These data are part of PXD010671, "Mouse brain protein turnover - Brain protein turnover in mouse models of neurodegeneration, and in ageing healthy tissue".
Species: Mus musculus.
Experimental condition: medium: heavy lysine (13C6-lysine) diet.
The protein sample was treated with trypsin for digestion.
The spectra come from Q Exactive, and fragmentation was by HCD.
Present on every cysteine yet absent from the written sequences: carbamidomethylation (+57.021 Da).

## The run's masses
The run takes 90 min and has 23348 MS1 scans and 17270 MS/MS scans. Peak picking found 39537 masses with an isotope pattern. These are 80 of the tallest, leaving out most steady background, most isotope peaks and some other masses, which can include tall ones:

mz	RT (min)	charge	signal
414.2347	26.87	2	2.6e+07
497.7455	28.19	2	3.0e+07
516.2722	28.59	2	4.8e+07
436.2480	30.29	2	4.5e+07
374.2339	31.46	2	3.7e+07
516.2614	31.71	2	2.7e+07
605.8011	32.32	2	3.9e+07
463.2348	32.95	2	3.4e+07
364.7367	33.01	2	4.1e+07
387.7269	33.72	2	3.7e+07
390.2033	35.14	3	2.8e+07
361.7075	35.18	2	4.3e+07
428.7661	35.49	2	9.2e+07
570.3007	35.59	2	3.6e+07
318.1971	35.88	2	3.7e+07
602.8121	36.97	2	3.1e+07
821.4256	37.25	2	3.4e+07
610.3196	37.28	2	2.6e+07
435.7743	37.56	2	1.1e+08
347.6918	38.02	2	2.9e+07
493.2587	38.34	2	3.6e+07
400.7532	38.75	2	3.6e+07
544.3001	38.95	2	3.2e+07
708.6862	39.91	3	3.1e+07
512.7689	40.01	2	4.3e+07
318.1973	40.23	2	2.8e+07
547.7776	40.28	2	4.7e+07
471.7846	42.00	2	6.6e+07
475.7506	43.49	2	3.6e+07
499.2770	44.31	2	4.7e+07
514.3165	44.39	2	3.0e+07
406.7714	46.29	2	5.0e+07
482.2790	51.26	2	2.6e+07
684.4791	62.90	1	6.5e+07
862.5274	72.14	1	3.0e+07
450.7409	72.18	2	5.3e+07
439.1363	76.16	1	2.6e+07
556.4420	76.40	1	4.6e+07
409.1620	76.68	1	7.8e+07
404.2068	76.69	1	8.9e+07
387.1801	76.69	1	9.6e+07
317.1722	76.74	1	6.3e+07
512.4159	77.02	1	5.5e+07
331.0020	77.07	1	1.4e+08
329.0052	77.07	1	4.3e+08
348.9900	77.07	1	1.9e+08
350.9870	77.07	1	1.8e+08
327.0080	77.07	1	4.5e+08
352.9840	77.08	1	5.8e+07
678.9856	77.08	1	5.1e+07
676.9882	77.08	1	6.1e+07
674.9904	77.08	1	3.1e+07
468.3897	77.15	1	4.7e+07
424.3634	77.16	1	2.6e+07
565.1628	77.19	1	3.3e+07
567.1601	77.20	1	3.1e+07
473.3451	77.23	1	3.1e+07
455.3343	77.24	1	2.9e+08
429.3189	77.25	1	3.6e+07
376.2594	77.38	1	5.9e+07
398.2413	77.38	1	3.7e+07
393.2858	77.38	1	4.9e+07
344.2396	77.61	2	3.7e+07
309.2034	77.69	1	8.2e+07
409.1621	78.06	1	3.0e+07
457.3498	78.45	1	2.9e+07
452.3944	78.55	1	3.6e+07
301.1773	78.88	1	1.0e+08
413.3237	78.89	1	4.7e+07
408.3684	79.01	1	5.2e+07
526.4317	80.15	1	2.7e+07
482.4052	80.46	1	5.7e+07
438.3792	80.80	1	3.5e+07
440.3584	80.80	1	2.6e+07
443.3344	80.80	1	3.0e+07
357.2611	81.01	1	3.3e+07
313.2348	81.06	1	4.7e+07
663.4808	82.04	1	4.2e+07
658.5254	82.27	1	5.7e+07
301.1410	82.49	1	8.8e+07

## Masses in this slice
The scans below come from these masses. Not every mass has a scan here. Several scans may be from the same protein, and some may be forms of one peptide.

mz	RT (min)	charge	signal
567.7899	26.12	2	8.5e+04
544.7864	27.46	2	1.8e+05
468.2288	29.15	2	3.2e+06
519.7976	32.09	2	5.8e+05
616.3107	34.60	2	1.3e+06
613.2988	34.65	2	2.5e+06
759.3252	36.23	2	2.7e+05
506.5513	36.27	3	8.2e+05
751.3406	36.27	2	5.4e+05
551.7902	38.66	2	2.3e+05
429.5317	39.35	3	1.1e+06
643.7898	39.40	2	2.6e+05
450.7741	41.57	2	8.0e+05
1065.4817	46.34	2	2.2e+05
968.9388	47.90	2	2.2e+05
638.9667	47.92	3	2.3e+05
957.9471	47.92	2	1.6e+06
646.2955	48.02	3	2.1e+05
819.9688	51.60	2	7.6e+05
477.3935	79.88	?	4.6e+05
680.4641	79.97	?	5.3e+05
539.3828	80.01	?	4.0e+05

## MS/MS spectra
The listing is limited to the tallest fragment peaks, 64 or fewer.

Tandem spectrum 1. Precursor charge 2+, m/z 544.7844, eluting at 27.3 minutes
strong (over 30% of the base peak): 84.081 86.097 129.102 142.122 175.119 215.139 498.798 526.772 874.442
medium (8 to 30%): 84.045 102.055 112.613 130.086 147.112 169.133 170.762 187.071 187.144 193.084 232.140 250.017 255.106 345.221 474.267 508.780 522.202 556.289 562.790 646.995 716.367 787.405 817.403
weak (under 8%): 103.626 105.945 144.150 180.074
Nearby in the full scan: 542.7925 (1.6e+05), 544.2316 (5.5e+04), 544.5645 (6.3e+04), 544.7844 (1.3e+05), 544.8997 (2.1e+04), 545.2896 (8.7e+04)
ID: LTSANQEIGR, probability 0.99
Annotation:
y1 175.119
y2 232.140
y3 345.221
y4 474.267
y6 716.367
y7 787.405
y8 874.442
b2 215.139
a2 187.144
E-H2O immonium 84.045
L/I immonium 86.097
E immonium 102.055

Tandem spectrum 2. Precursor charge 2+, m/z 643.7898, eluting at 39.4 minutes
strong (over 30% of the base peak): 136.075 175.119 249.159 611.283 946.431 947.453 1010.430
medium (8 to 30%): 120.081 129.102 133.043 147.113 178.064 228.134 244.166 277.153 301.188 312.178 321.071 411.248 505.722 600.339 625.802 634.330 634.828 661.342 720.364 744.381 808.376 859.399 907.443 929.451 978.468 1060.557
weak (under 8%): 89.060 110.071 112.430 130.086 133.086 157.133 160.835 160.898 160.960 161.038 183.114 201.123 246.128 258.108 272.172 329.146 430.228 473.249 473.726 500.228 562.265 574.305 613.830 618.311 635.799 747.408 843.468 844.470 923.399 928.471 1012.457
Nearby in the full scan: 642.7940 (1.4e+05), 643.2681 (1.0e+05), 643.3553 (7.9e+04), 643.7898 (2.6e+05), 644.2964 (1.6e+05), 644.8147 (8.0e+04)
ID: YLSDM[+15.9949]SYVHR, probability 0.90
Annotation:
y1 175.119
y2 312.178
y3 411.248
y4 574.305
y5 661.342
y6 808.376
y7 923.399
y8 1010.430
y8²⁺ 505.722
y9²⁺ 562.265
b2 277.153
y6-CH4SO 744.381
y7-CH4SO 859.399
y8-CH4SO 946.431
a2 249.159
internal LS-H2O 183.114
internal LS 201.123
H immonium 110.071
Y immonium 136.075
Probably mixed in: CCAADDKEACFAVEGPK/3 at m/z 643.27, with y1 147.113, y2 244.166, y3 301.188, b2 321.071, y4 430.228, y6 600.339, y7 747.408, y9 978.468

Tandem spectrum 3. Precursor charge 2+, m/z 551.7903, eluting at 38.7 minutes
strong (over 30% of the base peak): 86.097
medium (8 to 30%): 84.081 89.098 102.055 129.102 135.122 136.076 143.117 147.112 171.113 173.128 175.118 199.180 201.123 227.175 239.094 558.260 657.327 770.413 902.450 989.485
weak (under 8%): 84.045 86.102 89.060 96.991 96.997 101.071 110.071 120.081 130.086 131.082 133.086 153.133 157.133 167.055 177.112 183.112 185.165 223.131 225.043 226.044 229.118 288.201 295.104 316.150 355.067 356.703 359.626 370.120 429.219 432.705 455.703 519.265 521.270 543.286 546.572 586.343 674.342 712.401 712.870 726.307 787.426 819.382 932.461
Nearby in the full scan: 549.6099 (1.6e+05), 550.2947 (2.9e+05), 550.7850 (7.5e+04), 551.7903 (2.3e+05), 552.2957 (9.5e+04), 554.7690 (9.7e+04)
ID: ISDLQEELR, probability 0.99
Annotation:
y1 175.118
y2 288.201
y5 674.342
y6 787.426
y7 902.450
y8 989.485
b2 201.123
b3 316.150
b2-H2O 183.112
a2 173.128
internal DL 229.118
E-H2O immonium 84.045
L/I immonium 86.097
Q immonium 101.071
E immonium 102.055

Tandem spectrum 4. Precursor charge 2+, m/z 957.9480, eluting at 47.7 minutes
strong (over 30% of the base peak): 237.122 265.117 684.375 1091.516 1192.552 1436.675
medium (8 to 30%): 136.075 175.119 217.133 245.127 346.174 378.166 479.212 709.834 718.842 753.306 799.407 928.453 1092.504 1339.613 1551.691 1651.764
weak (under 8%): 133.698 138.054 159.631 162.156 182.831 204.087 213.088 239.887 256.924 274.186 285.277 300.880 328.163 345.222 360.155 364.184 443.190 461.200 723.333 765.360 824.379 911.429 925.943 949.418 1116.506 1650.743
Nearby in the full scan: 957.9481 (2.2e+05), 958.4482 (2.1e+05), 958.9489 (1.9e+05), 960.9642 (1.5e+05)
ID: TYVDPFTYEDPNQAVR, probability 0.99
Annotation:
y1 175.119
y2 274.186
y3 345.222
y6 684.375
y7 799.407
y8 928.453
y9 1091.516
y10 1192.552
y11 1339.613
y12 1436.675
y12²⁺ 718.842
y13 1551.691
b2 265.117
b3 364.184
b4 479.212
b6 723.333
b7 824.379
y8-NH3 911.429
y12-H2O²⁺ 709.834
b3-H2O 346.174
b4-H2O 461.200
a2 237.122
parent-NH3²⁺ 949.418
internal DP 213.088
internal PF-CO 217.133
internal PF 245.127
internal DPF 360.155
internal YVD 378.166
internal PFTYED 753.306
Y immonium 136.075

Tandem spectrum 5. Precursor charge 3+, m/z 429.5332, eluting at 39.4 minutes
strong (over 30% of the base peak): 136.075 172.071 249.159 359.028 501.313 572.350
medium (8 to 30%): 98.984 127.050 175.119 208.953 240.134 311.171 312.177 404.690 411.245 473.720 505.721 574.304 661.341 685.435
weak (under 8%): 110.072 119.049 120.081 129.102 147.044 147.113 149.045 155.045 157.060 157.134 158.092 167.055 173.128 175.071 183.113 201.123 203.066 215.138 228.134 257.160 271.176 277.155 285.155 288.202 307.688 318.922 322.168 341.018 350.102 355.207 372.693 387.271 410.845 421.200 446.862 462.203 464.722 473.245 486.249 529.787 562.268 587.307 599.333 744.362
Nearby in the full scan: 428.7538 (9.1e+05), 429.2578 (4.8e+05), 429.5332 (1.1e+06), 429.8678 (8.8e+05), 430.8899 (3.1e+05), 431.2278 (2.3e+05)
The same neutral mass as scan 2, at another charge and at about the same time. Recurring here: scan 2's b2, y1, y2, y3, y4, y5, y8²⁺ and y9²⁺.
ID: YLSDM[+15.9949]SYVHR, probability 0.99
Annotation:
y1 175.119
y2 312.177
y3 411.245
y4 574.304
y5 661.341
y6²⁺ 404.690
y7²⁺ 462.203
y8²⁺ 505.721
y9²⁺ 562.268
b2 277.155
y1-NH3 158.092
y5-H2O²⁺ 322.168
y6-CH4SO²⁺ 372.693
y8-CH4SO²⁺ 473.720
a2 249.159
internal LS-CO 173.128
internal SD-CO 175.071
internal LS-H2O 183.113
internal LS 201.123
internal SD 203.066
internal SDM[+15.9949] 350.102
H immonium 110.072
Y immonium 136.075

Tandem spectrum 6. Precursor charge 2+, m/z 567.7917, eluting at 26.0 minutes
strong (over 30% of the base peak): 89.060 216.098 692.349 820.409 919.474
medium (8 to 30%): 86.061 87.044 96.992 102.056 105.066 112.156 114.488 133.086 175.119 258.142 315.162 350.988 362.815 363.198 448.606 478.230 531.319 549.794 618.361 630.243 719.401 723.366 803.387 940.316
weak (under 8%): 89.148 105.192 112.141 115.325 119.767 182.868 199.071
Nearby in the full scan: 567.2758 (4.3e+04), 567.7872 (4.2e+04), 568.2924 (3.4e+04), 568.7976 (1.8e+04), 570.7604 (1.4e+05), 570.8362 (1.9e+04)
ID: SQVQTIDTSR, probability 0.99
Annotation:
y1 175.119
y3 363.198
y4 478.230
y6 692.349
y7 820.409
y8 919.474
b2 216.098
b3 315.162
y7-NH3 803.387
b2-NH3 199.071

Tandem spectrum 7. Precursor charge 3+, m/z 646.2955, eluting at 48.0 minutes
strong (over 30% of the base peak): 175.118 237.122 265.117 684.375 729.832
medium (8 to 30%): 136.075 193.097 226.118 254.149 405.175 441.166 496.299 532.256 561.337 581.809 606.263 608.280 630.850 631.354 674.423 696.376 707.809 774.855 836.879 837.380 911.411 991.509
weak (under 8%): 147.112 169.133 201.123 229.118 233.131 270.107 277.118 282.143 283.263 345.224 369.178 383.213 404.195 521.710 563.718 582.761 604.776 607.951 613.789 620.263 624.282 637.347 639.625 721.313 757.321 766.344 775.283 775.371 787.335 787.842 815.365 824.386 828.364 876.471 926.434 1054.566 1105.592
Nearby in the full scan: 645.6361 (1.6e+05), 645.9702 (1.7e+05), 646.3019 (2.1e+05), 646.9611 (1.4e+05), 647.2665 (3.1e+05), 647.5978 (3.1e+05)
ID: TYVDPFTYEDPNQAVR + a sodium ion in place of a proton (+21.982 Da) (site open), probability 0.40 / anything else, probability 0.60
Annotation:
y1 175.118
y3 345.224
y6 684.375
y12²⁺ 729.832
y14²⁺ 836.879
b2 265.117
b7 824.386
y12-NH3²⁺ 721.313
y14-NH3²⁺ 828.364
a2 237.122
internal PFTYE[+21.9819]D 775.283
Y immonium 136.075
y14²⁺ iso1 837.380

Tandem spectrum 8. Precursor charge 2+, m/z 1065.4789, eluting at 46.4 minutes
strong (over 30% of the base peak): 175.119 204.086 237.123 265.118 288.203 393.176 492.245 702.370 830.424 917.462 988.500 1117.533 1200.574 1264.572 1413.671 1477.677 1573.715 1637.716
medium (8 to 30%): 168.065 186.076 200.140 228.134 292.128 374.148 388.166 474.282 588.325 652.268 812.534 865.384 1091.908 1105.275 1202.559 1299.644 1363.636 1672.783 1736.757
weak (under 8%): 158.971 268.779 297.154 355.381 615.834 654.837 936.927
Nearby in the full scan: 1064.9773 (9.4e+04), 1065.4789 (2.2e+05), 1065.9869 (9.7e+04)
ID: TYQVCNVM[+15.9949]EASQNNWLR selected as M+1, probability 0.99
Annotation:
y1 175.119
y2 288.203
y3 474.282
y4 588.325
y5 702.370
y6 830.424
y7 917.462
y8 988.500
y9 1117.533
y10 1264.572
y11 1363.636
y12 1477.677
y13 1637.716
b2 265.118
b3 393.176
b4 492.245
b5 652.268
b7 865.384
y10-CH4SO 1200.574
y11-CH4SO 1299.644
y13-CH4SO 1573.715
y14-CH4SO 1672.783
a2 237.123
internal QV-CO 200.140
internal QV 228.134
internal YQ 292.128
internal VCN 374.148
internal QVC 388.166

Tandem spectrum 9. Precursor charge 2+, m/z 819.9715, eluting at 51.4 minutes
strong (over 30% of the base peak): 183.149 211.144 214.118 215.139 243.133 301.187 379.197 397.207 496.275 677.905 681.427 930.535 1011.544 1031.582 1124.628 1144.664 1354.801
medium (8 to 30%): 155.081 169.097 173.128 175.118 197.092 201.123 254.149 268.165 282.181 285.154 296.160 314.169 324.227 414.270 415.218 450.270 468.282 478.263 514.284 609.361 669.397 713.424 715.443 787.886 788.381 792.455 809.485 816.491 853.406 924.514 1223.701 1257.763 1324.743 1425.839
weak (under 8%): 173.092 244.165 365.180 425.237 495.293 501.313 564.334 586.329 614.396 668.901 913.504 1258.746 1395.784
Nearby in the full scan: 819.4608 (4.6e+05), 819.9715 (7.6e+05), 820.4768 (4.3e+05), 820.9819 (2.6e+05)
ID: VNAPILTNTTLNVIR, probability 0.90
Annotation:
y1 175.118
y4 501.313
y5 614.396
y6 715.443
y7 816.491
y8 930.535
y9 1031.582
y10 1144.664
y12 1354.801
y12²⁺ 677.905
y13 1425.839
y13²⁺ 713.424
b2 214.118
b3 285.154
b5 495.293
b9 924.514
y8-NH3 913.504
y12-H2O²⁺ 668.901
y12-NH3²⁺ 669.397
b2-NH3 197.092
b4-NH3 365.180
b5-NH3 478.263
internal API 282.181
internal PIL 324.227
Probably mixed in: ELATVLSDQPGLLGPK/2 at m/z 819.46, with b2 243.133, y2 244.165, y3 301.187, b3 314.169, y4 414.270, b4 415.218, b5 514.284, y7 681.427, y8 809.485, y10 1011.544, y11 1124.628, y12 1223.701, y13 1324.743, y14 1395.784

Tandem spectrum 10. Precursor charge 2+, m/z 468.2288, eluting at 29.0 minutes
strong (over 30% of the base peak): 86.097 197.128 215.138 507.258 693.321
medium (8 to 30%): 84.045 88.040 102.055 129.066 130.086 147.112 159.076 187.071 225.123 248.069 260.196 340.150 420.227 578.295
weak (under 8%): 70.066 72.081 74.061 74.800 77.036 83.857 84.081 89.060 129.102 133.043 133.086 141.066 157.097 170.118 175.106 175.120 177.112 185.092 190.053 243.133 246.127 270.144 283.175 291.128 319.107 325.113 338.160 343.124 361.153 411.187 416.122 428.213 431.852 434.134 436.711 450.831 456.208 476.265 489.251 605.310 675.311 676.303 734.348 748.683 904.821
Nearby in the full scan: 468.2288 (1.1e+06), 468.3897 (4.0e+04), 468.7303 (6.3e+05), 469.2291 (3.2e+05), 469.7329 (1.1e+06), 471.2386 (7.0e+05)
ID: EIDASCIK, probability 0.65 / ELDASCIK, probability 0.30
The I/L forms fit the peaks equally well.
Annotation, taking the likeliest candidate:
y1 147.112
y2 260.196
y3 420.227
y4 507.258
y5 578.295
y6 693.321
b2 243.133
y1-H2O 129.102
y1-NH3 130.086
y4-H2O 489.251
y6-H2O 675.311
y6-H2O²⁺ 338.160
b2-H2O 225.123
b3-H2O 340.150
b4-H2O 411.187
a1 102.055
a2 215.138
internal AS-H2O 141.066
internal AS 159.076
internal DA 187.071
internal SC 248.069
internal ASC 319.107
internal SCI 361.153
internal DASC 434.134
E-H2O immonium 84.045
K-NH3 immonium 84.081
L/I immonium 86.097
D immonium 88.040
C(cam) immonium 133.043

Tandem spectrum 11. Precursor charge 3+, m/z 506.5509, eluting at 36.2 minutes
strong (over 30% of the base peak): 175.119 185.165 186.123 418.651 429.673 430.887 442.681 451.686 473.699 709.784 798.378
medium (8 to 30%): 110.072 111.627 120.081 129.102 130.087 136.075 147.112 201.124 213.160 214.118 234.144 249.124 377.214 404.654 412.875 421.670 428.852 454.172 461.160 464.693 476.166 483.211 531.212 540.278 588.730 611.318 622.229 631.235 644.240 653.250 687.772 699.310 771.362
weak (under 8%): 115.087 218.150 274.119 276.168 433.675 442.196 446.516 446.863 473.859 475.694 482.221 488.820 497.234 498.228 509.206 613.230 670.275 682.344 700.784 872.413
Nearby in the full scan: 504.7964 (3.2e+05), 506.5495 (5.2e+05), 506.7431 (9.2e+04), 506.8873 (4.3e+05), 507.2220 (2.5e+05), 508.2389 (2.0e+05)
ID: VLEDDPEAAYTTR with a calcium ion in place of two protons (+37.947 Da); the site is not settled, probability 0.90
Annotation:
y1 175.119
y2 276.168
y3 377.214
y4 540.278
y5 611.318
y6 682.344
y9²⁺ 531.212
y10²⁺ 588.730
y11²⁺ 653.250
y12²⁺ 709.784
b2 213.160
y11-H2O²⁺ 644.240
y12-H2O²⁺ 700.784
a2 185.165
Y immonium 136.075

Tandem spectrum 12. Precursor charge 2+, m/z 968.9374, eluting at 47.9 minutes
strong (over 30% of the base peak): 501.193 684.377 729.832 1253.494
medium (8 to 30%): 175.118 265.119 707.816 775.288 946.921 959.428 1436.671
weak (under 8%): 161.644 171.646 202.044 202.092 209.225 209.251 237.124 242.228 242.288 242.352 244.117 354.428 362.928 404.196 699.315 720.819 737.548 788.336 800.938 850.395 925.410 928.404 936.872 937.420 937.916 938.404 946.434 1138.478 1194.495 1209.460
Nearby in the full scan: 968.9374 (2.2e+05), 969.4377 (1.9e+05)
ID: unassigned

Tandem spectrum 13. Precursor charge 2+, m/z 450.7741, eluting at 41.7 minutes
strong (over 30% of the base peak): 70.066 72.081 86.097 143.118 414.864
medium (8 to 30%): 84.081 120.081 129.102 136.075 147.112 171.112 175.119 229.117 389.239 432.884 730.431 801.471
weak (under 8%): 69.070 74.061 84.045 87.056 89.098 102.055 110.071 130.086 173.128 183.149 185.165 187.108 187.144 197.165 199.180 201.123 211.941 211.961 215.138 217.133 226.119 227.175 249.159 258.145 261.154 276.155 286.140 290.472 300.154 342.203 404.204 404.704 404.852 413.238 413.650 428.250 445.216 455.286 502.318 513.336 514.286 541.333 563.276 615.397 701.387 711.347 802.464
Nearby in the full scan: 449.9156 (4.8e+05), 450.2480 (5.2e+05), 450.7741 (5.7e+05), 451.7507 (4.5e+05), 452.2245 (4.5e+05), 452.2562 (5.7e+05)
ID: VADLILEK, probability 0.99
Annotation:
y1 147.112
y2 276.155
y3 389.239
y4 502.318
y6 730.431
y7 801.471
b2 171.112
b3 286.140
y1-H2O 129.102
y1-NH3 130.086
a2 143.118
a3 258.145
internal LI-CO 199.180
internal DL-CO 201.123
internal LI 227.175
internal DL 229.117
internal ADL 300.154
internal DLI 342.203
internal ADLI 413.238
internal DLIL 455.286
V immonium 72.081
E-H2O immonium 84.045
K-NH3 immonium 84.081
L/I immonium 86.097
E immonium 102.055

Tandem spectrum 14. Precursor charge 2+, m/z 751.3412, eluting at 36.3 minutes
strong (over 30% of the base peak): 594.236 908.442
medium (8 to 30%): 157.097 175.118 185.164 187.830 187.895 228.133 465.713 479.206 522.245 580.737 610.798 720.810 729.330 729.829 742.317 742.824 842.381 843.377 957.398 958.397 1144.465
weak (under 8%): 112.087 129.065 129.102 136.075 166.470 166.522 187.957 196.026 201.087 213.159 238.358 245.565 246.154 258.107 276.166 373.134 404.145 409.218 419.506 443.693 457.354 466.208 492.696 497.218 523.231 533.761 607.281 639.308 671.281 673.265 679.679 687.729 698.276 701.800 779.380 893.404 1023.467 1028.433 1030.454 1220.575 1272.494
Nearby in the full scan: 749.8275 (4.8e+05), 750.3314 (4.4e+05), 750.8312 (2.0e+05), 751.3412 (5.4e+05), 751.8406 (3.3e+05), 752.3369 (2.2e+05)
Compared with scan 11, this peptide measures about 15.96 Da lighter. The peaks in common include that scan's b2, y1 and y2. Moved by the same mass, divided by the ion's charge: scan 11's y12²⁺ to 701.800.
ID: VLEDDPEAAYTTR, carrying a sodium ion in place of a proton (+21.982 Da) at an undetermined site, probability 0.90
Annotation:
y1 175.118
y2 276.166
y8 908.442
y9 1023.467
y12²⁺ 701.800
b2 213.159
b4 479.206
b5 594.236
y11-NH3 1272.494
a2 185.164
parent-NH3²⁺ 742.824
internal EA 201.087
R-NH3 immonium 112.087
Y immonium 136.075

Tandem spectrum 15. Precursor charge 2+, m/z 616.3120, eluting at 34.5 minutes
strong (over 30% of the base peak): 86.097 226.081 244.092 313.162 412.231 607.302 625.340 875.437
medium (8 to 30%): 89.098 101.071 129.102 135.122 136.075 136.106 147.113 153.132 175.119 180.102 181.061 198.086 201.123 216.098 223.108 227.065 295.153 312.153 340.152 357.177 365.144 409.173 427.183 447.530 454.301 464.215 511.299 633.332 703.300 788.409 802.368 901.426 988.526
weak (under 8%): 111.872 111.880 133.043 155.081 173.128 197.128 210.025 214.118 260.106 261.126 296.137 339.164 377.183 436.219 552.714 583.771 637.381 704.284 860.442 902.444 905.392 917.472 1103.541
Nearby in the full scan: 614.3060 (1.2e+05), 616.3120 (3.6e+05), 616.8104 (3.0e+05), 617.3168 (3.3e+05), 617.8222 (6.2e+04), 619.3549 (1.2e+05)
ID: QDISYNVVCK[+6.0201], probability 0.99
Annotation:
y1 153.132
y2 313.162
y3 412.231
y4 511.299
y5 625.340
y6 788.409
y7 875.437
y8 988.526
y9 1103.541
b2 244.092
b3 357.177
y1-H2O 135.122
y1-NH3 136.106
y2-H2O 295.153
y2-NH3 296.137
b2-H2O 226.081
b2-NH3 227.065
b3-H2O 339.164
b3-NH3 340.152
b4-NH3 427.183
b6-H2O 703.300
b6-NH3 704.284
b7-H2O 802.368
a1 101.071
a2 216.098
parent-H2O²⁺ 607.302
internal IS-CO 173.128
internal IS 201.123
internal NV 214.118
internal VC 260.106
internal SYN 365.144
internal YNV 377.183
internal SYNV 464.215
L/I immonium 86.097
C(cam) immonium 133.043
Y immonium 136.075

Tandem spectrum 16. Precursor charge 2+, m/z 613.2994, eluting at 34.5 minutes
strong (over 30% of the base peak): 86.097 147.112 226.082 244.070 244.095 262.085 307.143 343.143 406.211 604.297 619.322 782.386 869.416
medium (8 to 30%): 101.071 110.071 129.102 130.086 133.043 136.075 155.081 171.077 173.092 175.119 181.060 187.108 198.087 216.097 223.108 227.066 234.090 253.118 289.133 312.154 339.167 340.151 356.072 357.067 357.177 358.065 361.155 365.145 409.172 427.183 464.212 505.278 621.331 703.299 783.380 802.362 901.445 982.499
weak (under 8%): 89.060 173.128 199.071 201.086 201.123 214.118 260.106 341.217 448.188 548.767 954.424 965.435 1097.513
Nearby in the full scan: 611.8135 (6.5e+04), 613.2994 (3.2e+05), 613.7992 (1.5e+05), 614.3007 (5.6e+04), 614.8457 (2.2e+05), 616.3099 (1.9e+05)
Compared with scan 15, this peptide measures about 6.03 Da lighter. Shared peaks include that scan's b2 and b3. Shifted by that mass: scan 15's y1 to 147.112, y2 to 307.143, y3 to 406.211, y4 to 505.278, y5 to 619.322.
ID: QDISYNVVCK, probability 0.99
Annotation:
y1 147.112
y2 307.143
y3 406.211
y4 505.278
y5 619.322
y6 782.386
y7 869.416
y8 982.499
b2 244.095
b3 357.177
y1-H2O 129.102
y1-NH3 130.086
y2-H2O 289.133
b2-H2O 226.082
b2-NH3 227.066
b3-H2O 339.167
b3-NH3 340.151
b4-NH3 427.183
b6-H2O 703.299
b8-H2O 901.445
a1 101.071
a2 216.097
parent-H2O²⁺ 604.297
internal IS-CO 173.128
internal IS 201.123
internal NV 214.118
internal VC 260.106
internal SYN 365.145
internal SYNV 464.212
L/I immonium 86.097
C(cam) immonium 133.043
Y immonium 136.075

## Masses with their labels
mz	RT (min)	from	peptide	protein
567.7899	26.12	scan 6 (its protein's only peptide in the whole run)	SQVQTIDTSR	Myrip (rests on one peptide)
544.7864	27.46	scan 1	LTSANQEIGR	Fam184a
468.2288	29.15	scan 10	EIDASCIK (I or L uncertain)	Epha4 (or a close relative)
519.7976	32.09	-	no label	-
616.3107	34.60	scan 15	QDISYNVVCK[+6.0201]	Epha4
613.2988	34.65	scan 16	QDISYNVVCK	Epha4
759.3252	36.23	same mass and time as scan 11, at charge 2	VLEDDPEAAYTTR with a calcium ion in place of two protons (+37.947 Da); the site is not settled	Epha4 (or a close relative)
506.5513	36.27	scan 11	VLEDDPEAAYTTR with a calcium ion in place of two protons (+37.947 Da) (unlocalised)	Epha4 (or a close relative)
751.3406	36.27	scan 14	VLEDDPEAAYTTR with a sodium ion in place of a proton (+21.982 Da); the site is not settled	Epha4 (or a close relative)
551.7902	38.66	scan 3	ISDLQEELR	Fam184a
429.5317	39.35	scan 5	YLSDM[+15.9949]SYVHR	Epha4
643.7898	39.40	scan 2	YLSDM[+15.9949]SYVHR	Epha4
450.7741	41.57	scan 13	VADLILEK	Vps50
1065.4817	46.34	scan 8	TYQVCNVM[+15.9949]EASQNNWLR selected as M+1	Epha4
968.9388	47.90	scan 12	no label	-
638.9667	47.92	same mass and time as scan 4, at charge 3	TYVDPFTYEDPNQAVR	Epha4
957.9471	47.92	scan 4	TYVDPFTYEDPNQAVR	Epha4
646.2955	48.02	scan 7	TYVDPFTYEDPNQAVR with a sodium ion in place of a proton (+21.982 Da) (unlocalised) (only a guess)	Epha4, if the peptide is right
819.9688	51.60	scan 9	VNAPILTNTTLNVIR	Vps50
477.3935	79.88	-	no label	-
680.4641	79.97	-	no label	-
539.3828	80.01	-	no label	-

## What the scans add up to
- Scans 1 and 3: 2 peptides of Family with sequence similarity 184, member A (Fam184a, E9PW83). These scans cover residues 548-557 and 872-880 of its 1143 residues.
- Scans 2, 4, 5, 8, 10, 11, 14, 15 and 16: 6 peptides of Ephrin type-A receptor 4 (Epha4, Q03137). These scans cover residues 69-85, 358-367, 595-610, 615-622, 736-745 and 770-782 of its 986 residues. 2 of the peptides could also come from a close relative. Scan 7 may belong here too.
- Scans 9 and 13: 2 peptides of Syndetin (Vps50, Q8CI71). These scans cover residues 104-111 and 602-616 of its 964 residues.